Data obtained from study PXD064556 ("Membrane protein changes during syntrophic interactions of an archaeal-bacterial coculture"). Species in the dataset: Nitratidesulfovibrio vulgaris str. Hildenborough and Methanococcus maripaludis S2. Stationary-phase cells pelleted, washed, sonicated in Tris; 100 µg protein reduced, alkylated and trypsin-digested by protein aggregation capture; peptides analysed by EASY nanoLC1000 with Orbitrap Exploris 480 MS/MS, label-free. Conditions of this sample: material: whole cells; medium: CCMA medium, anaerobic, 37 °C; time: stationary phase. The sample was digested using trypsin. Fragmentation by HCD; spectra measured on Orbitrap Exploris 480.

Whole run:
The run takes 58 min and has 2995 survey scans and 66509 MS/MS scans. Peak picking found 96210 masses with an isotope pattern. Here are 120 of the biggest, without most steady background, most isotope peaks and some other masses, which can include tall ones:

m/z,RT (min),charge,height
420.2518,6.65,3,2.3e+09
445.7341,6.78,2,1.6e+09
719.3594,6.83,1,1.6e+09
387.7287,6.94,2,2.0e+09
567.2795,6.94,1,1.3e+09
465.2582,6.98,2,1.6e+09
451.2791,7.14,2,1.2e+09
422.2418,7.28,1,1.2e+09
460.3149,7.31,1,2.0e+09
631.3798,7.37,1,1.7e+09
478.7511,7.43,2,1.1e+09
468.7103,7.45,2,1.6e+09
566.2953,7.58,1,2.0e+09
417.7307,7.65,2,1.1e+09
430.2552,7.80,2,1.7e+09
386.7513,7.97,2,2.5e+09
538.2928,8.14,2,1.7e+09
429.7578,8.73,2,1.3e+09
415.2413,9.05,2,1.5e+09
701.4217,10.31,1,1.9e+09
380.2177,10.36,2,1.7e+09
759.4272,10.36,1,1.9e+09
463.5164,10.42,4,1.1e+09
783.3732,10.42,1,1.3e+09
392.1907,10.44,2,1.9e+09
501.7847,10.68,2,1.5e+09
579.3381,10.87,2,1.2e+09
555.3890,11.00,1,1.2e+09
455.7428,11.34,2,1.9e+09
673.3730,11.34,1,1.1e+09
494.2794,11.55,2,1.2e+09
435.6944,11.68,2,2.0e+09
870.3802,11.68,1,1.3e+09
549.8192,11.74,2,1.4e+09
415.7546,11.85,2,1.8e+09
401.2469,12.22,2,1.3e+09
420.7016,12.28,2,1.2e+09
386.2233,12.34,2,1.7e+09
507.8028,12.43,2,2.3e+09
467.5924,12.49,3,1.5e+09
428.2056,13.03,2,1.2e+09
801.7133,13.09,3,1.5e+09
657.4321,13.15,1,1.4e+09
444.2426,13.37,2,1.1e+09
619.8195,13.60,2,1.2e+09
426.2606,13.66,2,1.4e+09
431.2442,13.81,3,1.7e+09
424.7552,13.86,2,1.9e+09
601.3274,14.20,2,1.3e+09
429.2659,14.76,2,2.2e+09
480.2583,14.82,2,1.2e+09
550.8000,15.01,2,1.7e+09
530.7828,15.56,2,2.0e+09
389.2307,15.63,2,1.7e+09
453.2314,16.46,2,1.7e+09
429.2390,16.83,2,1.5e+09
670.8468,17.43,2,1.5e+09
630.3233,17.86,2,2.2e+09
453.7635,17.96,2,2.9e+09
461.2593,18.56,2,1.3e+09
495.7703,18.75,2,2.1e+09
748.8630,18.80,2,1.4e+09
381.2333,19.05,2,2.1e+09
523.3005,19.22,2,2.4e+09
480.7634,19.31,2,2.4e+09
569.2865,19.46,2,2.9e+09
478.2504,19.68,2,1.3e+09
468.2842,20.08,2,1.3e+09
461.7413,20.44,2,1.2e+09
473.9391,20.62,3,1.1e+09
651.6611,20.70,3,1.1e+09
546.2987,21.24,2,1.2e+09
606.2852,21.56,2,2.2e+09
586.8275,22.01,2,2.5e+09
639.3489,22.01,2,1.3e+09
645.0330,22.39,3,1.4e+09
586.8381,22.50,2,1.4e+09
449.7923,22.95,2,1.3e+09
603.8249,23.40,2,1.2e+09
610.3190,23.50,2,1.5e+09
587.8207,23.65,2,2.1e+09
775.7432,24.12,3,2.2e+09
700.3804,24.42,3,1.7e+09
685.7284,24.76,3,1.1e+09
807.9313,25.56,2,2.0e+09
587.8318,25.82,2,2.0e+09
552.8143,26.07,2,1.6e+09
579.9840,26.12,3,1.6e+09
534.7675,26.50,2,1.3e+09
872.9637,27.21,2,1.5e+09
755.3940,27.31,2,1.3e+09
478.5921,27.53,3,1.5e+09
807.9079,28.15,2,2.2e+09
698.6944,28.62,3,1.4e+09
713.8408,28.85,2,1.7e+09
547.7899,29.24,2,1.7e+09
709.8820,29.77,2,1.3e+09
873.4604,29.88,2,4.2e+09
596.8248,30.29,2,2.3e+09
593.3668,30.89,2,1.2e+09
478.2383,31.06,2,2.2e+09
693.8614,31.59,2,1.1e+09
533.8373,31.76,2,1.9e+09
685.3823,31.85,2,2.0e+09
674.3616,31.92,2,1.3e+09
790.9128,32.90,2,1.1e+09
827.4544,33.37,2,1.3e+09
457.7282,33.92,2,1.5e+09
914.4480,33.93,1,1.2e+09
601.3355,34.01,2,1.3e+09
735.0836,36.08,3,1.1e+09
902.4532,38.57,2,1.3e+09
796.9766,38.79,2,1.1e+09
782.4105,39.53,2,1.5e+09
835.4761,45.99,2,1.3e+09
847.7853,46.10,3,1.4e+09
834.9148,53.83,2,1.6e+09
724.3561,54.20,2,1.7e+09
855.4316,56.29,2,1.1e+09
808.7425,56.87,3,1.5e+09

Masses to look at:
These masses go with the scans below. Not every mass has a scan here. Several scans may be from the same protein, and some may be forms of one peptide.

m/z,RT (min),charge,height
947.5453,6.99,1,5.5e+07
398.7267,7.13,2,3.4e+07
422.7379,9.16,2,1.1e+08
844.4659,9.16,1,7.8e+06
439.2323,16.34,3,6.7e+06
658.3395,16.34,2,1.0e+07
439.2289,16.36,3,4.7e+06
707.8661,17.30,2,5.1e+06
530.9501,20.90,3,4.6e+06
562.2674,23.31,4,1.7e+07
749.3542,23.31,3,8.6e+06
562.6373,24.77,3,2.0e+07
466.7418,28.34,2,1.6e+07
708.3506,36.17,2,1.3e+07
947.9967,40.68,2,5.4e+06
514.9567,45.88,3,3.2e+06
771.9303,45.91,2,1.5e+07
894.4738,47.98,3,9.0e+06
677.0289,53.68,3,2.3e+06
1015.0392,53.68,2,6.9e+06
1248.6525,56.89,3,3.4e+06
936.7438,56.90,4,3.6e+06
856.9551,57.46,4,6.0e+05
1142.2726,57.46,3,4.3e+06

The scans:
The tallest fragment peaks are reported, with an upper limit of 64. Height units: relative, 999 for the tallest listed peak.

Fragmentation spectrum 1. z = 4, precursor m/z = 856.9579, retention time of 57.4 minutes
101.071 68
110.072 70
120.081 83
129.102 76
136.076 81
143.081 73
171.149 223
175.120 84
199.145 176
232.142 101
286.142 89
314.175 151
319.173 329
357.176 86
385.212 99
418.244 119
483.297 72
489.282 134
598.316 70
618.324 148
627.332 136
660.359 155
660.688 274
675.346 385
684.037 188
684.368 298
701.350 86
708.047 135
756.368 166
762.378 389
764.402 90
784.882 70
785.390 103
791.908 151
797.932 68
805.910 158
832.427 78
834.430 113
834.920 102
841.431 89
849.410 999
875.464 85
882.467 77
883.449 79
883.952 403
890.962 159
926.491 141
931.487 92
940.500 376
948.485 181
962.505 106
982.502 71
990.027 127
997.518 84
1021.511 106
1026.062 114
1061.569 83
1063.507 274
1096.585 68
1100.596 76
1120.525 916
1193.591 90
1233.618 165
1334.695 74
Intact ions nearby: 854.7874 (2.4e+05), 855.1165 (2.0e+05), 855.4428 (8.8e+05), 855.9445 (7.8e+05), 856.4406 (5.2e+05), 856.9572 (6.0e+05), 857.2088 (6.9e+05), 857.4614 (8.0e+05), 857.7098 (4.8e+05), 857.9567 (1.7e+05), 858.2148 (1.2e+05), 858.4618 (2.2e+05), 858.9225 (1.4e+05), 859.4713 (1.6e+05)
Possible identities:
  VVDATQSPEDVVRDVVGIVAAALGDVSSGEAVSGR, 0.90
Peak labels: imm Q = 101.07, int(AA) = 143.08, a2 = 171.15, y1 = 175.12, b2 = 199.15, y2 = 232.14, int(VDA) = 286.14, b3 = 314.18, y3 = 319.17, int(ALGD) = 357.18, b4 = 385.21, y4 = 418.24, y5 = 489.28, y6 = 618.32, y7 = 675.35, b7 = 701.35, b14++ = 756.37, y8 = 762.38, y17-H2O++ = 764.40, b15++ = 805.91, y9 = 849.41, b17++ = 883.95, b18-H2O++ = 931.49, b18++ = 940.50, y10 = 948.49, b19++ = 990.03, y11 = 1063.51, b22++ = 1096.59, y12 = 1120.53, y13 = 1233.62

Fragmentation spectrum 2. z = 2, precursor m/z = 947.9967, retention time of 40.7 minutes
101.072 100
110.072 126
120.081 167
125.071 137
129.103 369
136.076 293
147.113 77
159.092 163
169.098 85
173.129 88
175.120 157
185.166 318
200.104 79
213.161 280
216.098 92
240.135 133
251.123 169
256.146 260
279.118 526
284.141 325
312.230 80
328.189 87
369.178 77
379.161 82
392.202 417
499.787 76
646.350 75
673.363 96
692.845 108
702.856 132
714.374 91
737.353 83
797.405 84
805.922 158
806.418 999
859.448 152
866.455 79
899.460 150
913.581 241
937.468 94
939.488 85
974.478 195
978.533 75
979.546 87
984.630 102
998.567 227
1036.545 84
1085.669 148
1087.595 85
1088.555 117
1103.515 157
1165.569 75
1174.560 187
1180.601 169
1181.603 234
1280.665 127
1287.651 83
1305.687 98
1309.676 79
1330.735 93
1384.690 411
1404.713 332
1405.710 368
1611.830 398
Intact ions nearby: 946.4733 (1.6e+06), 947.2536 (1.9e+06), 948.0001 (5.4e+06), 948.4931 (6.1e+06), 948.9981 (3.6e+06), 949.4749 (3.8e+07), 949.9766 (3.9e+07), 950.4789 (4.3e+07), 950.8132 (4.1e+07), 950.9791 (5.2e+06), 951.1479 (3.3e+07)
Possible identities:
  FMLVPAAEVEYDAAAVAK, 0.90
Peak labels: imm F = 120.08, y1-H2O = 129.10, imm Y = 136.08, y1 = 147.11, int(PAA) = 240.14, a2 = 251.12, b2 = 279.12, int(PAAE) = 369.18, b3 = 392.20, y14++ = 702.86, b8 = 859.45, y9 = 937.47, precursor-NH3++ = 939.49, y10 = 1036.55, y11 = 1165.57, y14 = 1404.71, y14 isotope = 1405.71

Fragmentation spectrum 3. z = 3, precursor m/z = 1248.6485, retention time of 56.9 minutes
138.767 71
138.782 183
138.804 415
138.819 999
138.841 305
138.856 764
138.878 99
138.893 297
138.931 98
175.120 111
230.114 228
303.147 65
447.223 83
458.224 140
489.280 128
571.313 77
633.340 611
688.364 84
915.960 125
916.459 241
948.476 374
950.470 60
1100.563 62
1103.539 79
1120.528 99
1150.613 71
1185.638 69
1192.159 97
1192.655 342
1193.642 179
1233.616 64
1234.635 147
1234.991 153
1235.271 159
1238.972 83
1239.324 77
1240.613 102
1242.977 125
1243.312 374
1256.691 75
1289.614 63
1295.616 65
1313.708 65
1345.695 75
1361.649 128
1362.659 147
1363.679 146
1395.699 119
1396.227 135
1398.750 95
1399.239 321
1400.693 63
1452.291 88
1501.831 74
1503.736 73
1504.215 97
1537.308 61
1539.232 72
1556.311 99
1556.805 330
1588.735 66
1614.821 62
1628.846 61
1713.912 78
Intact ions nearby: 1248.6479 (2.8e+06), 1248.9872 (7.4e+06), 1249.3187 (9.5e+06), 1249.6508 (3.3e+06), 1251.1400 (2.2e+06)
Relative to scan 1, the neutral mass is about 319.12 Da heavier. Recurring here: that scan's y1, y5, y10, y12 and y13.
Possible identities:
  YRVVDATQSPEDVVRDVVGIVAAALGDVSSGEAVSGR, 0.60
Peak labels: y1 = 175.12, b2-NH3 = 303.15, y5 = 489.28, b5 = 633.34, b16++ = 915.96, b8-NH3 = 916.46, y10 = 948.48, y12 = 1120.53, y25++ = 1192.16, y13 = 1233.62, precursor-NH3+++ = 1242.98, precursor-NH3+++ isotope = 1243.31, b12 = 1361.65, b12 isotope = 1362.66, b27++ = 1398.75, y32++ = 1556.31, y32++ isotope = 1556.81
Probably mixed in: TQIDIVASESLSGTVYFEMGDTIWGKDDGALGADGK, charge 3, m/z 1249.60; its peaks: b2 = 230.11, y5 = 447.22, b4 = 458.22, b5 = 571.31, y8 = 688.36, y12 = 1103.54, y13 = 1289.61

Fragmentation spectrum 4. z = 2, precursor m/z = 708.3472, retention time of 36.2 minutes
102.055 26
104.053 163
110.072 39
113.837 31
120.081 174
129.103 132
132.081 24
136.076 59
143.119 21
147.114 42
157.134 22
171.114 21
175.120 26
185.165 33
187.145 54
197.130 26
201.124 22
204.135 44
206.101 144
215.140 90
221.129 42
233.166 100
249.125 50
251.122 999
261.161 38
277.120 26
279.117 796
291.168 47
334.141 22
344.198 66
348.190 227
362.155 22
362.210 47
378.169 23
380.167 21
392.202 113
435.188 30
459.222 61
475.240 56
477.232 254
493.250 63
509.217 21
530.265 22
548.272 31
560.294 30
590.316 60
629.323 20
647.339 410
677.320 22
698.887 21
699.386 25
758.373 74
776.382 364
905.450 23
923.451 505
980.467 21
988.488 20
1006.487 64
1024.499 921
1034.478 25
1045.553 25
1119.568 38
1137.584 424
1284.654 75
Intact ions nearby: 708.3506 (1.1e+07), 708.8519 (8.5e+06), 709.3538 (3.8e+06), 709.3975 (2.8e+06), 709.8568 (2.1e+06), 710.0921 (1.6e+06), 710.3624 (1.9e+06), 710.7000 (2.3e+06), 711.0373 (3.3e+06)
Possible identities:
  MFITFEGIEGSGK, 0.90
Peak labels: imm E = 102.06, imm M = 104.05, imm F = 120.08, y1-H2O = 129.10, int(GI-CO) = 143.12, y1 = 147.11, int(GI) = 171.11, int(IT-CO) = 187.15, int(IT-H2O) = 197.13, y2 = 204.14, int(IT) = 215.14, int(TF-CO) = 221.13, int(FI-CO) = 233.17, int(TF) = 249.13, a2 = 251.12, int(FI) = 261.16, int(FE) = 277.12, b2 = 279.12, y3 = 291.17, int(FEG) = 334.14, int(FIT-H2O) = 344.20, y4 = 348.19, int(FIT) = 362.21, int(TFE) = 378.17, b3 = 392.20, int(TFEG) = 435.19, y5-H2O = 459.22, b4-H2O = 475.24, y5 = 477.23, b4 = 493.25, y11-H2O++ = 560.29, y6 = 590.32, y7-H2O = 629.32, y7 = 647.34, y8-H2O = 758.37, y8 = 776.38, y9 = 923.45, y10-H2O = 1006.49, y10 = 1024.50, y11-H2O = 1119.57, y11 = 1137.58, y12 = 1284.65

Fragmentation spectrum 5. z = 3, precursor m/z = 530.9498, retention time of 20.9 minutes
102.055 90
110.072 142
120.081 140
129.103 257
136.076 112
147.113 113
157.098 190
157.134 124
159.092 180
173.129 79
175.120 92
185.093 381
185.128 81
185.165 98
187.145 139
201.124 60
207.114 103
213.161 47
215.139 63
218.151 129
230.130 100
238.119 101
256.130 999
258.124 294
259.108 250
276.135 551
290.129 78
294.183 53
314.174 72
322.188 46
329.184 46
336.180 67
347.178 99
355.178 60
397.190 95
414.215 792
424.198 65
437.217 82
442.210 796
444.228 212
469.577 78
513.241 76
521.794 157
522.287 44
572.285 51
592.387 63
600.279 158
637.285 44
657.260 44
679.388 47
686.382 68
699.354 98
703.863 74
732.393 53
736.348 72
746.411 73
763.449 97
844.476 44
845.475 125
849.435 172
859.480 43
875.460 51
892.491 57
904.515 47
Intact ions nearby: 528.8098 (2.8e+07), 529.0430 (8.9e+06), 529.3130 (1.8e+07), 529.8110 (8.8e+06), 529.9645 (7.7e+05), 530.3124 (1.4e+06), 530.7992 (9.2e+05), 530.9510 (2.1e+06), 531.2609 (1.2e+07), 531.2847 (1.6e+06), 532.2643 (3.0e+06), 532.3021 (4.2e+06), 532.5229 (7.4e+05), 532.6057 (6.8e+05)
Possible identities:
  AIHDYVEGNGLKFK, 0.99
Peak labels: imm E = 102.06, imm H = 110.07, imm F = 120.08, y1-H2O = 129.10, imm Y = 136.08, y1 = 147.11, a2 = 157.13, b2 = 185.13, y2 = 294.18, b3 = 322.19, b4 = 437.22, y12+++ = 469.58, a5 = 572.29, y5 = 592.39, b5 = 600.28, b6 = 699.35, y12++ = 703.86, y7-NH3 = 746.41, y7 = 763.45, y8-NH3 = 875.46, y8 = 892.49

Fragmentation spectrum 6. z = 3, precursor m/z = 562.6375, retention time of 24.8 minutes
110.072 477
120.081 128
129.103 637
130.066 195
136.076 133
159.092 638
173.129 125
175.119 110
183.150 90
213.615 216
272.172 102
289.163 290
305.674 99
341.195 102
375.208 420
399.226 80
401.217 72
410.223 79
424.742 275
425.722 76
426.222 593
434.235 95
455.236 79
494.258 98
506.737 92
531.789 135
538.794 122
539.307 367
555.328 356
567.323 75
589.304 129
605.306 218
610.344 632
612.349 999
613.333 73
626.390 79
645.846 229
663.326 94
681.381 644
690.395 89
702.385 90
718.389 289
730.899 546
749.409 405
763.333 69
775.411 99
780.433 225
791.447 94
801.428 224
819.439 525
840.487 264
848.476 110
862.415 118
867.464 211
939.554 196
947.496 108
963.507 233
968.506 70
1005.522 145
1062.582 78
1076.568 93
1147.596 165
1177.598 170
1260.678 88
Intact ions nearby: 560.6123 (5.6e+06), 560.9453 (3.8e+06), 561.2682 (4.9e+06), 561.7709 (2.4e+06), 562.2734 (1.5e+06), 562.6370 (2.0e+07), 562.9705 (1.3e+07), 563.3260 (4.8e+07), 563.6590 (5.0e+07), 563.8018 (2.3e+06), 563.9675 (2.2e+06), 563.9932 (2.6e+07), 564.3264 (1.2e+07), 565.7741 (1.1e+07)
Possible identities:
  VREGYLTWAALHGGR, 0.99
Peak labels: imm H = 110.07, imm Y = 136.08, imm W = 159.09, y1 = 175.12, y4++ = 213.62, y3 = 289.16, y6++ = 305.67, y7++ = 341.20, b7-H2O++ = 401.22, b7++ = 410.22, y8-NH3++ = 425.72, y4 = 426.22, y8++ = 434.24, b8-H2O++ = 494.26, y5 = 539.31, b5 = 605.31, y6 = 610.34, y7 = 681.38, a6 = 690.40, b6 = 718.39, a7 = 791.45, b7-H2O = 801.43, b7 = 819.44, y8 = 867.46, y9 = 968.51, b8 = 1005.52, b10 = 1147.60, b11 = 1260.68
Probably mixed in: KVGLLDVDVHGPSVPR, charge 3, m/z 563.32; its peaks: y2 = 272.17, y5 = 555.33, y6 = 612.35, b6 = 626.39, y7 = 749.41, b8 = 840.49, y8 = 848.48, b9 = 939.55, y9 = 963.51, y11 = 1177.60

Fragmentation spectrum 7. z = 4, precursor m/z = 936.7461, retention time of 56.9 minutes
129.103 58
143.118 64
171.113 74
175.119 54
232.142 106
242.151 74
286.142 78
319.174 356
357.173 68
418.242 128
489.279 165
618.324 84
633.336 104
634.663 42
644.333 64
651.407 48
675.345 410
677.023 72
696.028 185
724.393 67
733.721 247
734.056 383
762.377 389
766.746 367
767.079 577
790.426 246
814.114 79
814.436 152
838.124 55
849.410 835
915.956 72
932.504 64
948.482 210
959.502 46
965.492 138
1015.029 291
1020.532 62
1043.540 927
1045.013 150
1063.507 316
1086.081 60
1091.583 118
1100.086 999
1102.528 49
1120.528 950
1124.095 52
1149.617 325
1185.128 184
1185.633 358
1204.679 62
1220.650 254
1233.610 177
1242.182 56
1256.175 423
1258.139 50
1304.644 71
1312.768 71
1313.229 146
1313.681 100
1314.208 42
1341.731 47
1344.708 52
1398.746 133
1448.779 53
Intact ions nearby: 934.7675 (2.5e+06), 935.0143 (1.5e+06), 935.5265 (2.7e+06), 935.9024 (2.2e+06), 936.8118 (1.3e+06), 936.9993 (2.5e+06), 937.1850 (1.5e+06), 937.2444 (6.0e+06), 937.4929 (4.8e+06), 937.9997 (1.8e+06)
Against scan 1, the neutral mass is about 319.15 Da heavier. Recurring here: scan 1's y6, y7, y8, y9, y10, y11, y12 and y13. Moved by the same mass, divided by the ion's charge: scan 1's b3 to 633.34 (b5 here), b14++ to 915.96 (b16++ here), b15++ to 965.49 (b17++ here), b17++ to 1043.54 (b19++ here), b18++ to 1100.09 (b20++ here).
Possible identities:
  YRVVDATQSPEDVVRDVVGIVAAALGDVSSGEAVSGR, 0.98
Peak labels: int(GI-CO) = 143.12, int(GI) = 171.11, y1 = 175.12, y2 = 232.14, int(VAA) = 242.15, int(VDA) = 286.14, y3 = 319.17, y4 = 418.24, y5 = 489.28, y6 = 618.32, b5 = 633.34, y7 = 675.35, b18+++ = 677.02, b19+++ = 696.03, b20+++ = 733.72, b20+++ isotope = 734.06, y8 = 762.38, b21+++ = 766.75, b21+++ isotope = 767.08, b22+++ = 790.43, b23+++ = 814.11, y9 = 849.41, b16++ = 915.96, y10 = 948.48, b17++ = 965.49, b18++ = 1015.03, b9 = 1020.53, b19++ = 1043.54, y11 = 1063.51, b20-NH3++ = 1091.58, b20++ = 1100.09, y12-H2O = 1102.53, y12 = 1120.53, b21++ = 1149.62, b22++ = 1185.13, b22++ isotope = 1185.63, b23++ = 1220.65, y13 = 1233.61, b24++ = 1256.18, y14 = 1304.64, y27++ = 1314.21, b27++ = 1398.75

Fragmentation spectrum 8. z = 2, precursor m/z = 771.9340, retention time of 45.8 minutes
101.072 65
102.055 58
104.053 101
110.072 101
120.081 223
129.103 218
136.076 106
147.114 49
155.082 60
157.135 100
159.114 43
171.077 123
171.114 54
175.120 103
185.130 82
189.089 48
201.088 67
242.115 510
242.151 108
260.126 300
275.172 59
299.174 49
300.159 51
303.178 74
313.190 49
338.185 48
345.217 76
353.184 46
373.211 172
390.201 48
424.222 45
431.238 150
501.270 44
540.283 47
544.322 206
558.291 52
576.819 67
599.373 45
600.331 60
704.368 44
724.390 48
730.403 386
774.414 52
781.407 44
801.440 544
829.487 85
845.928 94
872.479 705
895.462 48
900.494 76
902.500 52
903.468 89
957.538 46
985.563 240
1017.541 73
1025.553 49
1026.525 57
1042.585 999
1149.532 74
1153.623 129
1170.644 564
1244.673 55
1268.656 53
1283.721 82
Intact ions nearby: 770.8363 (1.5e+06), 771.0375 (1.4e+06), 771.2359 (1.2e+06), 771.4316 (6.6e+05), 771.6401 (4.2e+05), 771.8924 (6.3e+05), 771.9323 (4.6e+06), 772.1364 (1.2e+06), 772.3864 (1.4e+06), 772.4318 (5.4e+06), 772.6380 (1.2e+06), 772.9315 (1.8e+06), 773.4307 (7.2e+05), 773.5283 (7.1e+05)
Possible identities:
  STALQGLAAWLQQR, 0.90
Peak labels: imm Q = 101.07, int(AL-CO) = 157.14, b2-H2O = 171.08, int(GL) = 171.11, y1 = 175.12, int(AL) = 185.13, b2 = 189.09, b3-H2O = 242.12, int(LQ) = 242.15, b3 = 260.13, int(LQG) = 299.17, y2 = 303.18, int(ALQ) = 313.19, a4 = 345.22, b4 = 373.21, y3 = 431.24, b5 = 501.27, b6-H2O = 540.28, y4 = 544.32, b6 = 558.29, y5 = 730.40, y6 = 801.44, y7 = 872.48, y8 = 985.56, y9-NH3 = 1025.55, y9 = 1042.59, y10-NH3 = 1153.62, y10 = 1170.64, y11 = 1283.72
Probably mixed in: TVHPPLEEMDFVEDYARDLVEPLNGAK, charge 4, m/z 771.88; its peaks: y1 = 147.11, y3 = 275.17, b3 = 338.19, b7 = 774.41, b8 = 903.47, b10 = 1149.53

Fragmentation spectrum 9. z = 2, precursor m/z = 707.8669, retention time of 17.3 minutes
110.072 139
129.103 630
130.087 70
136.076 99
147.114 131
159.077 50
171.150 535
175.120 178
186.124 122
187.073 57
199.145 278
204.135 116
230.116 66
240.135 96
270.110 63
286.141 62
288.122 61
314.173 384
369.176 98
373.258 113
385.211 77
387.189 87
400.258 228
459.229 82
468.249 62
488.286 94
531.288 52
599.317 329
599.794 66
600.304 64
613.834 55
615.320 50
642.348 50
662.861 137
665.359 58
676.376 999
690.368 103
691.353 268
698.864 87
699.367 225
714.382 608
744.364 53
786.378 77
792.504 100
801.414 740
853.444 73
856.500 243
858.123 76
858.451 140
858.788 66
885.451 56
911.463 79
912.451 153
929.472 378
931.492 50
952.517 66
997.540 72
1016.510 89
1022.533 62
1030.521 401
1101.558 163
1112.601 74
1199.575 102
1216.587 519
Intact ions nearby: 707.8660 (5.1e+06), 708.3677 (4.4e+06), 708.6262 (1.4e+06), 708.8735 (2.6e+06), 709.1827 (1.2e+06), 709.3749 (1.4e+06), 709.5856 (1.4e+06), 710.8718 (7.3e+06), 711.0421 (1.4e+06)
Relative to scan 1, the neutral mass is about 2010.08 Da lighter. Recurring here: that scan's b2, b3, b4 and y1.
Possible identities:
  VVDATQSPEDVVR, 0.99
Peak labels: int(DA-CO) = 159.08, a2 = 171.15, y1 = 175.12, int(DA) = 187.07, b2 = 199.15, int(TQ) = 230.12, int(DAT-H2O) = 270.11, int(VDA) = 286.14, int(DAT) = 288.12, b3 = 314.17, y3 = 373.26, b4 = 385.21, int(VDAT) = 387.19, b5-H2O = 468.25, y4 = 488.29, y5-H2O = 599.32, y11-H2O++ = 599.79, y5-NH3 = 600.30, precursor-H2O++ = 698.86, y6 = 714.38, y7 = 801.41, y8-H2O = 911.46, y8-NH3 = 912.45, y8 = 929.47, y9 = 1030.52, y10 = 1101.56, y11 = 1216.59

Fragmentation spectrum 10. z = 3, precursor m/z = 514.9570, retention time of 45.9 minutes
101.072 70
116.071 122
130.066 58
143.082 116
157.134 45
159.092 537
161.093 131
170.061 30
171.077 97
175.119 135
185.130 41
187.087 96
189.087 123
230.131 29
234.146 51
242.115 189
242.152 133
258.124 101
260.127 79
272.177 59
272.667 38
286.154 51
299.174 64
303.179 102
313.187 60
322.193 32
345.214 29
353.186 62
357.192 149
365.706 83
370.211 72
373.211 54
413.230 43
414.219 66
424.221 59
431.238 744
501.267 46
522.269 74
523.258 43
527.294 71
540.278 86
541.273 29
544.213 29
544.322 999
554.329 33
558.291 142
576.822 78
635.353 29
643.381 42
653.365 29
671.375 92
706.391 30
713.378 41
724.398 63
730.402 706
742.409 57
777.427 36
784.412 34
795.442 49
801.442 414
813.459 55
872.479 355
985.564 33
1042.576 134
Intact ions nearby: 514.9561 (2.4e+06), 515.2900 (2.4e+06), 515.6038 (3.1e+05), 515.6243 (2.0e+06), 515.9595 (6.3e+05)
The same neutral mass as scan 8, at another charge and at about the same time. The peaks in common include scan 8's y2, y3, y4, y5, y6, y7, y8 and y9.
Possible identities:
  STALQGLAAWLQQR, 0.99
Peak labels: imm Q = 101.07, int(AA) = 143.08, int(AL-CO) = 157.13, imm W = 159.09, a2 = 161.09, b2-H2O = 171.08, y1 = 175.12, int(AL) = 185.13, b2 = 189.09, int(AW-CO) = 230.13, b3-H2O = 242.12, int(LQ) = 242.15, int(AW) = 258.12, b3 = 260.13, y4++ = 272.67, y2-NH3 = 286.15, int(LQG) = 299.17, y2 = 303.18, int(ALQ) = 313.19, a4 = 345.21, y5-NH3++ = 357.19, y5++ = 365.71, int(LQQ) = 370.21, b4 = 373.21, y3-H2O = 413.23, y3 = 431.24, b5 = 501.27, y4-NH3 = 527.29, b6-H2O = 540.28, y4 = 544.32, b6 = 558.29, a7 = 643.38, b7-H2O = 653.37, b7 = 671.38, y5-NH3 = 713.38, b8-H2O = 724.40, y5 = 730.40, b8 = 742.41, y6-NH3 = 784.41, b9-H2O = 795.44, y6 = 801.44, b9 = 813.46, y7 = 872.48, y8 = 985.56, y9 = 1042.58

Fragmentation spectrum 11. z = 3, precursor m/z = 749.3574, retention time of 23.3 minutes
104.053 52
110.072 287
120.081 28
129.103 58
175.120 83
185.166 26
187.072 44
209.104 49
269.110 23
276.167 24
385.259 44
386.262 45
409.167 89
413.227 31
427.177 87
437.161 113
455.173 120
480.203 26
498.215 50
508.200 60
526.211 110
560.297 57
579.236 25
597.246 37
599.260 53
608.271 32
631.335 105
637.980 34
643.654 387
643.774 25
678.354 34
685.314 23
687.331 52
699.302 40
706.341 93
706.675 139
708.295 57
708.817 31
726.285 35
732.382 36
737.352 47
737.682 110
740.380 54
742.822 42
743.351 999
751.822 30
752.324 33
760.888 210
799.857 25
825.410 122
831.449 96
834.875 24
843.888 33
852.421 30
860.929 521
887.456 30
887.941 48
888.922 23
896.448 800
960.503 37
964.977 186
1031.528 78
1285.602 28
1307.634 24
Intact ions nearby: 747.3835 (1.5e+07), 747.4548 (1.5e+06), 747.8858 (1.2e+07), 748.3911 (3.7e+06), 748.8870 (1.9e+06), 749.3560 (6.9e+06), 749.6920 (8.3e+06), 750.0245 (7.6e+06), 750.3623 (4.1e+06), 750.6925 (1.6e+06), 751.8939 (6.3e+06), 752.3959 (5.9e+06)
Possible identities:
  EGMHAAEGRFEAESLAFHTR, 0.99
Peak labels: imm M = 104.05, imm H = 110.07, imm F = 120.08, y1 = 175.12, b2 = 187.07, int(HA) = 209.10, int(MH) = 269.11, y2 = 276.17, y3 = 413.23, a4 = 427.18, b4-H2O = 437.16, b4 = 455.17, a5 = 498.22, b5-H2O = 508.20, b5 = 526.21, y4 = 560.30, b6-H2O = 579.24, b6 = 597.25, b11-H2O++ = 599.26, b11++ = 608.27, y5 = 631.34, y17+++ = 643.65, y18+++ = 687.33, b13-H2O++ = 699.30, y19+++ = 706.34, y19+++ isotope = 706.68, b7 = 726.29, y12++ = 732.38, b14-H2O++ = 742.82, precursor-H2O+++ = 743.35, b14++ = 751.82, b14++ isotope = 752.32, y13++ = 760.89, b15-NH3++ = 799.86, y14++ = 825.41, y7 = 831.45, b16-H2O++ = 834.88, b16++ = 843.89, y15-NH3++ = 852.42, y15++ = 860.93, y16-NH3++ = 887.94, y16++ = 896.45, y8 = 960.50, y17++ = 964.98, y9 = 1031.53, y11 = 1307.63

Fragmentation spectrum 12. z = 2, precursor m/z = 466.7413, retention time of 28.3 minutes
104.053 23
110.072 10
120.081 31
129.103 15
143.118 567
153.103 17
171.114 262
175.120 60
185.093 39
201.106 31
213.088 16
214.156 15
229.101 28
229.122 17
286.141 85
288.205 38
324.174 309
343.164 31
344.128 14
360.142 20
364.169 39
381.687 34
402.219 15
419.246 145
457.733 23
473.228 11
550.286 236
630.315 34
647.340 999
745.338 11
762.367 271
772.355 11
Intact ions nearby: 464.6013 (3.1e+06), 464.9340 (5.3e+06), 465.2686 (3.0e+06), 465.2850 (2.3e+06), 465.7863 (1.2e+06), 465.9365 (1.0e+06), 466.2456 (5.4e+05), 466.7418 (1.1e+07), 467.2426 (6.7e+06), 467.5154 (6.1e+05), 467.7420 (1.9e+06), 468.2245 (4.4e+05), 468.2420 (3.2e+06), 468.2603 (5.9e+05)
Possible identities:
  GLDPMMLR, 0.99
Peak labels: imm M = 104.05, a2 = 143.12, b2-H2O = 153.10, b2 = 171.11, y1 = 175.12, int(DP-CO) = 185.09, int(PM-CO) = 201.11, int(DP) = 213.09, int(PM) = 229.10, b3 = 286.14, y2 = 288.21, y5++ = 324.17, int(DPM) = 344.13, int(PMM) = 360.14, y6++ = 381.69, y3-NH3 = 402.22, y3 = 419.25, precursor-H2O++ = 457.73, int(PMML) = 473.23, y4 = 550.29, y5-NH3 = 630.32, y5 = 647.34, y6-NH3 = 745.34, y6 = 762.37

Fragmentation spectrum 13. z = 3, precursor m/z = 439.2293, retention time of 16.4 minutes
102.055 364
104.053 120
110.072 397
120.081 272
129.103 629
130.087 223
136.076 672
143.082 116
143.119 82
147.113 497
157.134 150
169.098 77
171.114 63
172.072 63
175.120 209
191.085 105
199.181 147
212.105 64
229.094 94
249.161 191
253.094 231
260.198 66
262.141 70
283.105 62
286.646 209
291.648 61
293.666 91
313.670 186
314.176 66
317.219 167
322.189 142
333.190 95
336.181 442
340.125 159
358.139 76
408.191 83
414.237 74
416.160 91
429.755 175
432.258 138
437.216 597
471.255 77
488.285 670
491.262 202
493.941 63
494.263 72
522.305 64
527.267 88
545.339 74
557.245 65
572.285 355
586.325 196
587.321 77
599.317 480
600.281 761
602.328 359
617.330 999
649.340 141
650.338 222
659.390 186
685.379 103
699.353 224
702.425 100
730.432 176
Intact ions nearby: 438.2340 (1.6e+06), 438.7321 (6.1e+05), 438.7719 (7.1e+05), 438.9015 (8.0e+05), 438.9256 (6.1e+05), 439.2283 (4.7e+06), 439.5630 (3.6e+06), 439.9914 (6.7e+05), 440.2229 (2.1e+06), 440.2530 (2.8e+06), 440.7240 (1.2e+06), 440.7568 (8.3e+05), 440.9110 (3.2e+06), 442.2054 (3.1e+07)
Relative to scan 5, the neutral mass is about 275.16 Da lighter. Shared peaks include scan 5's b3, b4, b5, b6 and y1. Shifted by that mass: scan 5's y5 to 317.22 (y3 here), y7 to 488.29 (y5 here), y8 to 617.33 (y6 here).
Possible identities:
  AIHDYVEGNGLK, 0.99
Peak labels: imm E = 102.06, imm H = 110.07, y1-H2O = 129.10, y1-NH3 = 130.09, imm Y = 136.08, int(GL-CO) = 143.12, y1 = 147.11, a2 = 157.13, int(GL) = 171.11, int(GN) = 172.07, int(GNG) = 229.09, int(HD) = 253.09, y2 = 260.20, y3 = 317.22, b3 = 322.19, int(EGNG) = 358.14, y4-NH3 = 414.24, int(HDY) = 416.16, b4 = 437.22, y5-NH3 = 471.26, y5 = 488.29, a5 = 572.29, y6-H2O = 599.32, b5 = 600.28, y6 = 617.33, b6 = 699.35

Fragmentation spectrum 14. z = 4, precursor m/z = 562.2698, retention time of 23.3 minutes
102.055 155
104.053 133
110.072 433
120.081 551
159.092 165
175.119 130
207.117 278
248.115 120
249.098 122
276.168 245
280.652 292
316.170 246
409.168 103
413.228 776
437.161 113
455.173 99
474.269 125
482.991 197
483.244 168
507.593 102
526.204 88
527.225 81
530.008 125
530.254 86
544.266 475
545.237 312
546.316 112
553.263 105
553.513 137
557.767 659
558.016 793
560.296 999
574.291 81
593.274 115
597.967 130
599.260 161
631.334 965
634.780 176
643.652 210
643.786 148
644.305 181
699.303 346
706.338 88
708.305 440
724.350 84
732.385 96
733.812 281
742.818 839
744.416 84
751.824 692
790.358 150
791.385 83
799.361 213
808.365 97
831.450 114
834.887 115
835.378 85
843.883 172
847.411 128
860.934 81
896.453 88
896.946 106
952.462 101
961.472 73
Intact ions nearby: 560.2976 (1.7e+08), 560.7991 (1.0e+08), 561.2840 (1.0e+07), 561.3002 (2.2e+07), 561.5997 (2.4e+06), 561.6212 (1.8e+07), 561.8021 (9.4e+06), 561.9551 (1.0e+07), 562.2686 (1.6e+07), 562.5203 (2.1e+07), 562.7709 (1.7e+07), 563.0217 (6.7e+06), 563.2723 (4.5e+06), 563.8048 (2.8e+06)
Same neutral mass as scan 11, in a different charge state and at about the same time. Shared peaks include that scan's y3, y4, y5, y7, y15++, y16++, y17+++ and y19+++.
Possible identities:
  EGMHAAEGRFEAESLAFHTR, 0.99
Peak labels: a1 = 102.06, imm M = 104.05, imm H = 110.07, imm F = 120.08, y1 = 175.12, y3++ = 207.12, y2 = 276.17, y4++ = 280.65, y5++ = 316.17, y3 = 413.23, b4-H2O = 437.16, b4 = 455.17, y17++++ = 482.99, y17++++ isotope = 483.24, y13+++ = 507.59, y19++++ = 530.01, y19++++ isotope = 530.25, precursor-H2O++++ = 557.77, precursor-NH3++++ = 558.02, y4 = 560.30, y15+++ = 574.29, y16+++ = 597.97, b11-H2O++ = 599.26, y5 = 631.33, b12-H2O++ = 634.78, y17+++ = 643.65, b12++ = 643.79, b13-H2O++ = 699.30, y19+++ = 706.34, b13++ = 708.31, b14-H2O++ = 742.82, y6 = 744.42, b14++ = 751.82, b15-H2O++ = 799.36, b15++ = 808.37, y7 = 831.45, b16-NH3++ = 835.38, b16++ = 843.88, y15++ = 860.93, y16++ = 896.45

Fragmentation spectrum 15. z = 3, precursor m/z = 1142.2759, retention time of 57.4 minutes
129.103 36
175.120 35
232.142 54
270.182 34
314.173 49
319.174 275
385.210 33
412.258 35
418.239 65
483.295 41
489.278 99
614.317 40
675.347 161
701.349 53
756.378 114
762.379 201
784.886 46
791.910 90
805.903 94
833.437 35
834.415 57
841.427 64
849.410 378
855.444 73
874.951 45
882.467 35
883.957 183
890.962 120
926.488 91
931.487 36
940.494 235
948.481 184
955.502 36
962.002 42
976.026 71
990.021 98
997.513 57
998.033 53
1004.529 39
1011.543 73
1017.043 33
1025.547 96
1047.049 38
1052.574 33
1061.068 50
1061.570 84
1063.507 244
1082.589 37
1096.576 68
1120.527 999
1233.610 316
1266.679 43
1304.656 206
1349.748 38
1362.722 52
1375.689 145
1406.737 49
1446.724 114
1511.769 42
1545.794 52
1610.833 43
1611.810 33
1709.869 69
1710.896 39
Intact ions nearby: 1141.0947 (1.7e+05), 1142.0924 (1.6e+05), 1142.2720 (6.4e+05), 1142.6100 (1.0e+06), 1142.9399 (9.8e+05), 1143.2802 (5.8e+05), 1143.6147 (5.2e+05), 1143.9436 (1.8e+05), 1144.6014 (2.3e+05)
The same neutral mass as scan 1, at another charge and at about the same time. Recurring here: that scan's y5, y7, y8, y9, y10, y11, y12 and y13.
Possible identities:
  VVDATQSPEDVVRDVVGIVAAALGDVSSGEAVSGR, 0.90
Peak labels: y1 = 175.12, y2 = 232.14, int(VGI) = 270.18, b3 = 314.17, y3 = 319.17, b4 = 385.21, y4 = 418.24, y5 = 489.28, b6 = 614.32, y7 = 675.35, b7 = 701.35, b14++ = 756.38, y8 = 762.38, b15++ = 805.90, y9 = 849.41, b16++ = 855.44, b17-H2O++ = 874.95, b17++ = 883.96, b18-H2O++ = 931.49, b18++ = 940.49, y10 = 948.48, b19++ = 990.02, b20-NH3++ = 1017.04, b20++ = 1025.55, b21++ = 1061.07, b21++ isotope = 1061.57, y11 = 1063.51, b22++ = 1096.58, y12 = 1120.53, y13 = 1233.61, y14 = 1304.66, y28++ = 1362.72, y15 = 1375.69, y16 = 1446.72, y31-H2O++ = 1511.77, y17 = 1545.79, b16 = 1709.87

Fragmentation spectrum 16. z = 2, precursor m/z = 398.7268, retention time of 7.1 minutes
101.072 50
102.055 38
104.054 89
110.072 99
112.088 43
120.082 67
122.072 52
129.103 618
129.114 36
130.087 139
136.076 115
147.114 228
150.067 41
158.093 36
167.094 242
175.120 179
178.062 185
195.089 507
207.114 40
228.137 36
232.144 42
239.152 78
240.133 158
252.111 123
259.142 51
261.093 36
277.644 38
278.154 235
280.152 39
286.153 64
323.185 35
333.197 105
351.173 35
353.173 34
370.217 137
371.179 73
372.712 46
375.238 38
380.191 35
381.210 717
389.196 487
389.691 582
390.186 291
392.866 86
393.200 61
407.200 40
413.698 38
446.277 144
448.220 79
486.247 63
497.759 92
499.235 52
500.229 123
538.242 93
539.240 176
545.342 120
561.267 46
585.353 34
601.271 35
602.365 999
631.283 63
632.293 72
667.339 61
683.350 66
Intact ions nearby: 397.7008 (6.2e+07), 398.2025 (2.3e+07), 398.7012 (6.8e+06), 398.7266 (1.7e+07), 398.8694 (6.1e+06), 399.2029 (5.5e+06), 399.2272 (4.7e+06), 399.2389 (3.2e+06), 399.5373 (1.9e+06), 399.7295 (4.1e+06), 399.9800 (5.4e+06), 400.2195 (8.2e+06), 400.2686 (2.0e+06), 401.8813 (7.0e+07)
Possible identities:
  GHGVAVTR, 0.99
Peak labels: imm H = 110.07, imm R-NH3 = 112.09, imm R = 129.11, y1-NH3 = 158.09, a2 = 167.09, y1 = 175.12, b2 = 195.09, int(GVA) = 228.14, b3 = 252.11, y2-NH3 = 259.14, a4 = 323.19, b4 = 351.17, y7++ = 370.22, y3 = 375.24, y4 = 446.28, y5 = 545.34, y6 = 602.37

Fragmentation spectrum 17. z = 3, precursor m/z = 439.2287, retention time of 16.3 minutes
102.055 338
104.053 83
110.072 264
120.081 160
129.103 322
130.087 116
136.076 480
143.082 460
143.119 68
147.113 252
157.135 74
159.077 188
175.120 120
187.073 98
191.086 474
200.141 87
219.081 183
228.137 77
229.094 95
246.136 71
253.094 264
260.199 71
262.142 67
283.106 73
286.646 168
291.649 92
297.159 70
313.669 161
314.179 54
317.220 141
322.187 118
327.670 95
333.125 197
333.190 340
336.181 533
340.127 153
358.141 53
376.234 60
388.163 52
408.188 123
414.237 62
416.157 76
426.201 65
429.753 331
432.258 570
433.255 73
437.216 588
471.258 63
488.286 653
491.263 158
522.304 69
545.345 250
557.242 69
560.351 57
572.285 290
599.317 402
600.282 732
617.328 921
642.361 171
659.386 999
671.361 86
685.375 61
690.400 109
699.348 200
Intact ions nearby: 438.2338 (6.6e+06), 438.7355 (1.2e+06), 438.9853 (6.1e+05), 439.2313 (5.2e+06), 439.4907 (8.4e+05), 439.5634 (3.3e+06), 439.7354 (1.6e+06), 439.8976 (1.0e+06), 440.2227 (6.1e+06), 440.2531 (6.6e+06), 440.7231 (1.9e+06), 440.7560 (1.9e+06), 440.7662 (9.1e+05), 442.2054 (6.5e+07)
The same precursor as scan 13 and at about the same time. Recurring here: scan 13's b4, b5, b6, y1, y2, y3, y5 and y6.
Possible identities:
  AIHDYVEGNGLK, 0.99
Peak labels: imm E = 102.06, imm H = 110.07, y1-H2O = 129.10, y1-NH3 = 130.09, imm Y = 136.08, y1 = 147.11, a2 = 157.14, int(GNG) = 229.09, y2 = 260.20, y3 = 317.22, b3 = 322.19, y4-NH3 = 414.24, int(HDY) = 416.16, b4 = 437.22, y5-NH3 = 471.26, y5 = 488.29, a5 = 572.29, y6-H2O = 599.32, b5 = 600.28, y6 = 617.33, b6 = 699.35

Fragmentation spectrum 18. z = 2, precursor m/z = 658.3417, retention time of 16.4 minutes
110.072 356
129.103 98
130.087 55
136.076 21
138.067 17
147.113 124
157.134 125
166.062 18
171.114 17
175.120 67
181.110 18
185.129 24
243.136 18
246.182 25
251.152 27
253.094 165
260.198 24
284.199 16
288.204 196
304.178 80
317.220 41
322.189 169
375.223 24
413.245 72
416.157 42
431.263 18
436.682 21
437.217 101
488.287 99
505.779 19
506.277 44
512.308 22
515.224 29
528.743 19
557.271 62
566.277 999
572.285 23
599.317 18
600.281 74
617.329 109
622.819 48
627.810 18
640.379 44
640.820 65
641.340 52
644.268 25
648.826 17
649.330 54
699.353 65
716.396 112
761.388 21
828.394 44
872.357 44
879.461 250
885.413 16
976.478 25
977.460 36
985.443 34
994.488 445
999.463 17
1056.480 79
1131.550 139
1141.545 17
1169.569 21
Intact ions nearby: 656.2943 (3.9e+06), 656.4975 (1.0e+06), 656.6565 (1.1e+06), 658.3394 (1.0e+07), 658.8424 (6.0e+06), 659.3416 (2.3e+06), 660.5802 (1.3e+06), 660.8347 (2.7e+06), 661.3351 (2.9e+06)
Same neutral mass as scan 13, in a different charge state and at about the same time. The peaks in common include scan 13's b4, b5, b6, y1, y2, y3, y5 and y6.
Possible identities:
  AIHDYVEGNGLK, 0.99
Peak labels: imm H = 110.07, y1-H2O = 129.10, y1-NH3 = 130.09, imm Y = 136.08, y1 = 147.11, a2 = 157.13, int(GL) = 171.11, b2 = 185.13, int(IH) = 251.15, int(HD) = 253.09, y2 = 260.20, b3-H2O = 304.18, y3 = 317.22, b3 = 322.19, int(HDY) = 416.16, y4 = 431.26, b4 = 437.22, y5 = 488.29, int(HDYV) = 515.22, b10++ = 528.74, y10-H2O++ = 557.27, y10++ = 566.28, a5 = 572.29, y6-H2O = 599.32, b5 = 600.28, y6 = 617.33, y11++ = 622.82, precursor-H2O++ = 649.33, b6 = 699.35, y7 = 716.40, b7 = 828.39, y8 = 879.46, b8 = 885.41, y9-H2O = 976.48, y9-NH3 = 977.46, y9 = 994.49, b9 = 999.46, b10 = 1056.48, y10 = 1131.55, b11 = 1169.57

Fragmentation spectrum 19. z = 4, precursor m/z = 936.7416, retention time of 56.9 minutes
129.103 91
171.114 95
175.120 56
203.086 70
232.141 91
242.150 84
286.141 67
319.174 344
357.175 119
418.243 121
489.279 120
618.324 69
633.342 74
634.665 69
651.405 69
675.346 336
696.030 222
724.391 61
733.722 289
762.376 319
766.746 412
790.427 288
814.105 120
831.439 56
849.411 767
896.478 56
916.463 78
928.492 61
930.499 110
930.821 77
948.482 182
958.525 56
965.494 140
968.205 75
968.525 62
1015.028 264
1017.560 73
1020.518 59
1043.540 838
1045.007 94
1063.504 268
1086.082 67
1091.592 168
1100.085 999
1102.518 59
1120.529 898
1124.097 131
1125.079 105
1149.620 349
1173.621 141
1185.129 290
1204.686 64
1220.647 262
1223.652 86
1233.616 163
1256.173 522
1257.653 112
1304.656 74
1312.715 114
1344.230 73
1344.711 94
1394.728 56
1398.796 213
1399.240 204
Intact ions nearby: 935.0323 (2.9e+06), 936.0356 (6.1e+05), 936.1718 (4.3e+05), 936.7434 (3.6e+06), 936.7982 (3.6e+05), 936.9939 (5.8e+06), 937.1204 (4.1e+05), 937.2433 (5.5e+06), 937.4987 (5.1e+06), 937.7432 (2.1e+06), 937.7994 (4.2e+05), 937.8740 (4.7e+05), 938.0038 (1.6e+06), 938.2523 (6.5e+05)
The same precursor as scan 7 and at about the same time. Recurring here: scan 7's y7, y8, y9, y10, y11, y12, y13 and y14.
Possible identities:
  YRVVDATQSPEDVVRDVVGIVAAALGDVSSGEAVSGR, 0.98
Peak labels: int(GI) = 171.11, y1 = 175.12, y2 = 232.14, int(VAA) = 242.15, int(VDA) = 286.14, y3 = 319.17, y4 = 418.24, y5 = 489.28, y6 = 618.32, b5 = 633.34, y7 = 675.35, b19+++ = 696.03, b20+++ = 733.72, y8 = 762.38, b21+++ = 766.75, b22+++ = 790.43, b23+++ = 814.11, y9 = 849.41, b8-NH3 = 916.46, y10 = 948.48, b17++ = 965.49, b18++ = 1015.03, b9 = 1020.52, b19++ = 1043.54, y11 = 1063.50, b20++ = 1100.09, y12-H2O = 1102.52, y12 = 1120.53, b21++ = 1149.62, b22++ = 1185.13, b23++ = 1220.65, y13 = 1233.62, b24++ = 1256.17, y14 = 1304.66, b25++ = 1312.72

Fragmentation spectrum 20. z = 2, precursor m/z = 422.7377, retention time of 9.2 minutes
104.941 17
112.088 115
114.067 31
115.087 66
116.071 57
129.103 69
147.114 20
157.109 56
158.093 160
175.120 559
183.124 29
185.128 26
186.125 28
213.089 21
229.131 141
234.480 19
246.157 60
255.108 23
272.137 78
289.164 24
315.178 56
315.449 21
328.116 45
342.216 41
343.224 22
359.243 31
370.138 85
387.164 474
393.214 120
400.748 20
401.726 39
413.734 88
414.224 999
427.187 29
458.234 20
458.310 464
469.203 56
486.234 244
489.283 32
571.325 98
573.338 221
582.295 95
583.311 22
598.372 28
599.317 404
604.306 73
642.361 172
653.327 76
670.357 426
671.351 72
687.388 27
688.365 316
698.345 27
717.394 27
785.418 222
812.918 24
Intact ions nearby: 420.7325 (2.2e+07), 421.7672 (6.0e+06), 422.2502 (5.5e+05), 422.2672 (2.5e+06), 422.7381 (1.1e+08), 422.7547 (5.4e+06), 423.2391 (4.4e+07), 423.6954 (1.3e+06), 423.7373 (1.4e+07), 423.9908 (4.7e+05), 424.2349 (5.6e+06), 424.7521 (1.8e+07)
Possible identities:
  RDDVLAR, 0.99
Peak labels: imm R-NH3 = 112.09, y1-H2O = 157.11, y1-NH3 = 158.09, y1 = 175.12, int(LA) = 185.13, y2-NH3 = 229.13, y2 = 246.16, b2-NH3 = 255.11, b2 = 272.14, y3-NH3 = 342.22, y3 = 359.24, b3-NH3 = 370.14, b3 = 387.16, precursor-H2O++ = 413.73, precursor-NH3++ = 414.22, a4 = 458.23, y4 = 458.31, b4-NH3 = 469.20, b4 = 486.23, a5 = 571.33, y5 = 573.34, b5-NH3 = 582.30, b5 = 599.32, a6 = 642.36, b6-NH3 = 653.33, b6 = 670.36, y6 = 688.37

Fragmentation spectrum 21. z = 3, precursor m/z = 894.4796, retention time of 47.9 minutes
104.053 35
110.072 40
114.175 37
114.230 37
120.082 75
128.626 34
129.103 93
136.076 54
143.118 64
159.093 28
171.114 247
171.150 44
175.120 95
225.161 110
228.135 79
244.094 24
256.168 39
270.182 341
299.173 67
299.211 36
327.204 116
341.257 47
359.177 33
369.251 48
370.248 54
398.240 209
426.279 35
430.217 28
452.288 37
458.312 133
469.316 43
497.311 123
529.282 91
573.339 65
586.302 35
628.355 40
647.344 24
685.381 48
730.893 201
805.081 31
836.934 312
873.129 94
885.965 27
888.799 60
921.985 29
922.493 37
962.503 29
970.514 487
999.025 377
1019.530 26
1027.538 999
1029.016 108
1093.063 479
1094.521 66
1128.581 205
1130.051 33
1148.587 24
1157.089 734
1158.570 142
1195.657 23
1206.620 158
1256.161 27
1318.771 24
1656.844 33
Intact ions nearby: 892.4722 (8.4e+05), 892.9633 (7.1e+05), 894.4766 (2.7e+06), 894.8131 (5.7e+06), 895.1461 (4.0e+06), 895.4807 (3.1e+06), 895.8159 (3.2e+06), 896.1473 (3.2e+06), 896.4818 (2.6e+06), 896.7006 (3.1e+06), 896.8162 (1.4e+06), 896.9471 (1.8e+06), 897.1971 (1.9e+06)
Compared with scan 20, this peptide measures about 1836.96 Da heavier. Recurring here: that scan's y1, y4 and y5.
Possible identities:
  VAVVGAMGGPGLPDMMALLGRDDVLAR, 0.99
Peak labels: imm M = 104.05, a2 = 143.12, b2 = 171.11, y1 = 175.12, int(VGA) = 228.14, int(VVG) = 256.17, b3 = 270.18, int(AVVG) = 327.20, a4 = 341.26, int(VGAM) = 359.18, b4 = 369.25, b5 = 426.28, y4 = 458.31, a6 = 469.32, b6 = 497.31, y5 = 573.34, b7 = 628.36, b8 = 685.38, y13++ = 730.89, y15++ = 836.93, precursor-NH3+++ = 888.80, y17++ = 921.99, y17++ isotope = 922.49, y18++ = 970.51, y19++ = 999.03, y20++ = 1027.54, y21++ = 1093.06, y22++ = 1128.58, y23++ = 1157.09, y24++ = 1206.62, y25++ = 1256.16

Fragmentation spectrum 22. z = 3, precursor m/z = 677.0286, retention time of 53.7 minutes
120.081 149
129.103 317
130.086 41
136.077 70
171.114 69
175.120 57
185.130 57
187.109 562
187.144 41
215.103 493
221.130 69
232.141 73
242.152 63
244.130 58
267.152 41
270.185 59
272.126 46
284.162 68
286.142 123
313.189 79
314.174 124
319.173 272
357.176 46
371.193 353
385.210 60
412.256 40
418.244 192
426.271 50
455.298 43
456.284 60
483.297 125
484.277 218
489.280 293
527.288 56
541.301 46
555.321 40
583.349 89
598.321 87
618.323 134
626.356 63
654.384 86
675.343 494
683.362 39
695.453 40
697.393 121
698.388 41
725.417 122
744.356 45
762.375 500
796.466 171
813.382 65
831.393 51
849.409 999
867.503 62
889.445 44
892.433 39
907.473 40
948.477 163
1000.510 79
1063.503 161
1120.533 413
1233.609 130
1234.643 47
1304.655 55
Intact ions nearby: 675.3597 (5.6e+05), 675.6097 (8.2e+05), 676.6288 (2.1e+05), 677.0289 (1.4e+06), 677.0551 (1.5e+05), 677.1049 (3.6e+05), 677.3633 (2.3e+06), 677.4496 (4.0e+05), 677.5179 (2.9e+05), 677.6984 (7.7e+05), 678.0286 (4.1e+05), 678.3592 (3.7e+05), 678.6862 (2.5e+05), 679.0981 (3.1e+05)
Compared with scan 1, this peptide measures about 1395.74 Da lighter. Recurring here: scan 1's y6, y7, y8, y9, y10, y11, y12 and y13.
Possible identities:
  DVVGIVAAALGDVSSGEAVSGR, 0.99
Peak labels: int(GI) = 171.11, y1 = 175.12, int(AL) = 185.13, a2 = 187.11, b2 = 215.10, y2 = 232.14, int(VAA) = 242.15, int(VSG) = 244.13, int(GDV) = 272.13, int(LGD) = 286.14, int(VAAA) = 313.19, b3 = 314.17, y3 = 319.17, int(ALGD) = 357.18, b4 = 371.19, int(LGDV) = 385.21, y4 = 418.24, a5 = 456.28, b5 = 484.28, y5 = 489.28, b6 = 583.35, y6 = 618.32, b7 = 654.38, y7 = 675.34, b8 = 725.42, y8 = 762.38, b9 = 796.47, y9-H2O = 831.39, y9 = 849.41, y10 = 948.48, y11 = 1063.50, y12 = 1120.53, y13 = 1233.61, y14 = 1304.66

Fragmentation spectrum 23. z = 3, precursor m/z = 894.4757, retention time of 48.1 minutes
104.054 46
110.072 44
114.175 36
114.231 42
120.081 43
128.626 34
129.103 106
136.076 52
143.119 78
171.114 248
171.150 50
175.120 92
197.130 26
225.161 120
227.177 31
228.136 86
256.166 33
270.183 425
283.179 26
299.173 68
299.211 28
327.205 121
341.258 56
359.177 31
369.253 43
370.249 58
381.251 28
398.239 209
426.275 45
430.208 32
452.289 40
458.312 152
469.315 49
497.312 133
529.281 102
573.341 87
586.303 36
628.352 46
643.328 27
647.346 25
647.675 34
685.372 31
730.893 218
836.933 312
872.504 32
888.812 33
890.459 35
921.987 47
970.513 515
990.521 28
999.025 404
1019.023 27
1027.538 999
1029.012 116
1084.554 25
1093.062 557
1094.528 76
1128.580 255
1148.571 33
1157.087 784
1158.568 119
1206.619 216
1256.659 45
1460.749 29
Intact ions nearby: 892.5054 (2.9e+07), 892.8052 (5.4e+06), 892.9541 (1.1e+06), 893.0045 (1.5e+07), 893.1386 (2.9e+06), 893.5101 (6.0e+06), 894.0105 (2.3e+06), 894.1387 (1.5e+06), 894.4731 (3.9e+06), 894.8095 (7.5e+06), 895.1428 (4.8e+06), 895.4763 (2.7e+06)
Same precursor as scan 21 and at about the same time. Recurring here: scan 21's y17++, y18++, y19++, y20++, y21++, y22++, y23++ and y24++.
Possible identities:
  VAVVGAMGGPGLPDMMALLGRDDVLAR, 0.99
Peak labels: imm M = 104.05, a2 = 143.12, b2 = 171.11, y1 = 175.12, int(LL) = 227.18, int(VGA) = 228.14, int(VVG) = 256.17, b3 = 270.18, int(AVVG) = 327.21, a4 = 341.26, int(VGAM) = 359.18, b4 = 369.25, b5 = 426.28, y4 = 458.31, a6 = 469.32, b6 = 497.31, y5 = 573.34, b7 = 628.35, b8 = 685.37, y13++ = 730.89, y15++ = 836.93, y17++ = 921.99, y18++ = 970.51, y19-NH3++ = 990.52, y19++ = 999.03, y20-NH3++ = 1019.02, y20++ = 1027.54, y21-NH3++ = 1084.55, y21++ = 1093.06, y22++ = 1128.58, y23-NH3++ = 1148.57, y23++ = 1157.09, y24++ = 1206.62

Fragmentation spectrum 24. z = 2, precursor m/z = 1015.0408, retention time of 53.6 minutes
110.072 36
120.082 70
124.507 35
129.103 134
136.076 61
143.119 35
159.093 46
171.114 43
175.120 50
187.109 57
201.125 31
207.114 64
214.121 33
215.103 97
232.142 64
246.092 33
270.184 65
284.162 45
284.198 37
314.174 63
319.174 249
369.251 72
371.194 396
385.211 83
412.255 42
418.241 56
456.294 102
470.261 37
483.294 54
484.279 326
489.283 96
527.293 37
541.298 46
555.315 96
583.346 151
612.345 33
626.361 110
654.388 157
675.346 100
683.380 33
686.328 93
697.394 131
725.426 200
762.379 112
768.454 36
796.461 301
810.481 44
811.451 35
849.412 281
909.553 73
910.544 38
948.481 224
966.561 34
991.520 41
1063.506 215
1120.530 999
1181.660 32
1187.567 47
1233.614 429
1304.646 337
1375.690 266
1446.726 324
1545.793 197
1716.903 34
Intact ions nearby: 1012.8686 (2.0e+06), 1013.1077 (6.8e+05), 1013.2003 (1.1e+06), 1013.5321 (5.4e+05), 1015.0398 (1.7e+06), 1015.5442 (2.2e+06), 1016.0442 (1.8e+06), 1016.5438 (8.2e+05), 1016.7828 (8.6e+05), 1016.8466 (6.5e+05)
Same neutral mass as scan 22, in a different charge state and at about the same time. Shared peaks include scan 22's y7, y8, y9, y10, y11, y12, y13 and y14.
Possible identities:
  DVVGIVAAALGDVSSGEAVSGR, 0.99
Peak labels: int(GI-CO) = 143.12, int(GI) = 171.11, y1 = 175.12, a2 = 187.11, int(AAA) = 214.12, b2 = 215.10, y2 = 232.14, int(VGI) = 270.18, int(IVA) = 284.20, b3 = 314.17, y3 = 319.17, int(VVGI) = 369.25, b4 = 371.19, int(LGDV) = 385.21, y4 = 418.24, b5 = 484.28, y5 = 489.28, b6 = 583.35, b7 = 654.39, y7 = 675.35, b8 = 725.43, y8 = 762.38, b9 = 796.46, y9 = 849.41, b10 = 909.55, y10 = 948.48, b11 = 966.56, y11 = 1063.51, y12 = 1120.53, y13 = 1233.61, y14 = 1304.65, y15 = 1375.69, y16 = 1446.73, y17 = 1545.79

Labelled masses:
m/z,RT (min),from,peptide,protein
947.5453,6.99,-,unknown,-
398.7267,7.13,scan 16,GHGVAVTR,tmk
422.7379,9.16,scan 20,RDDVLAR,gltX
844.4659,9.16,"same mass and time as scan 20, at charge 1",RDDVLAR,gltX
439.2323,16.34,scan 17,AIHDYVEGNGLK,gltX
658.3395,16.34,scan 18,AIHDYVEGNGLK,gltX
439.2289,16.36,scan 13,AIHDYVEGNGLK,gltX
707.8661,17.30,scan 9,VVDATQSPEDVVR,tmk
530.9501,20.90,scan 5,AIHDYVEGNGLKFK,gltX
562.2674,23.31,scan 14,EGMHAAEGRFEAESLAFHTR,tmk
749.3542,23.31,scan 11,EGMHAAEGRFEAESLAFHTR,tmk
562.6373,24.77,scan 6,VREGYLTWAALHGGR,tmk
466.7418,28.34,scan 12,GLDPMMLR,tmk
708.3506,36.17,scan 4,MFITFEGIEGSGK,tmk
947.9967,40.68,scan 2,FMLVPAAEVEYDAAAVAK,gltX
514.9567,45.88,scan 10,STALQGLAAWLQQR,tmk
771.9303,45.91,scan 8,STALQGLAAWLQQR,tmk
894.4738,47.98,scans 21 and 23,VAVVGAMGGPGLPDMMALLGRDDVLAR,gltX
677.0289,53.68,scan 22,DVVGIVAAALGDVSSGEAVSGR,tmk
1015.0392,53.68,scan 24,DVVGIVAAALGDVSSGEAVSGR,tmk
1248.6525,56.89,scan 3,YRVVDATQSPEDVVRDVVGIVAAALGDVSSGEAVSGR (uncertain),"tmk, if the peptide is right"
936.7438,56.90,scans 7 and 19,YRVVDATQSPEDVVRDVVGIVAAALGDVSSGEAVSGR,tmk
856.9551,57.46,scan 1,VVDATQSPEDVVRDVVGIVAAALGDVSSGEAVSGR,tmk
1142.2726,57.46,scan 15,VVDATQSPEDVVRDVVGIVAAALGDVSSGEAVSGR,tmk

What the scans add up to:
- Scans 1, 4, 6, 7, 8, 9, 10, 11, 12, 14, 15, 16, 19, 22 and 24: 10 peptides of Thymidylate kinase (tmk, Q72A57, Nitratidesulfovibrio vulgaris). These scans cover residues 1-35, 107-114 and 150-221 of its 224 residues. Scan 3 may belong here too.
- Scans 2, 5, 13, 17, 18, 20, 21 and 23: 5 peptides of Glutamate--tRNA ligase (gltX, Q728Q1, Nitratidesulfovibrio vulgaris). These scans cover residues 361-378, 409-422 and 430-456 of its 463 residues.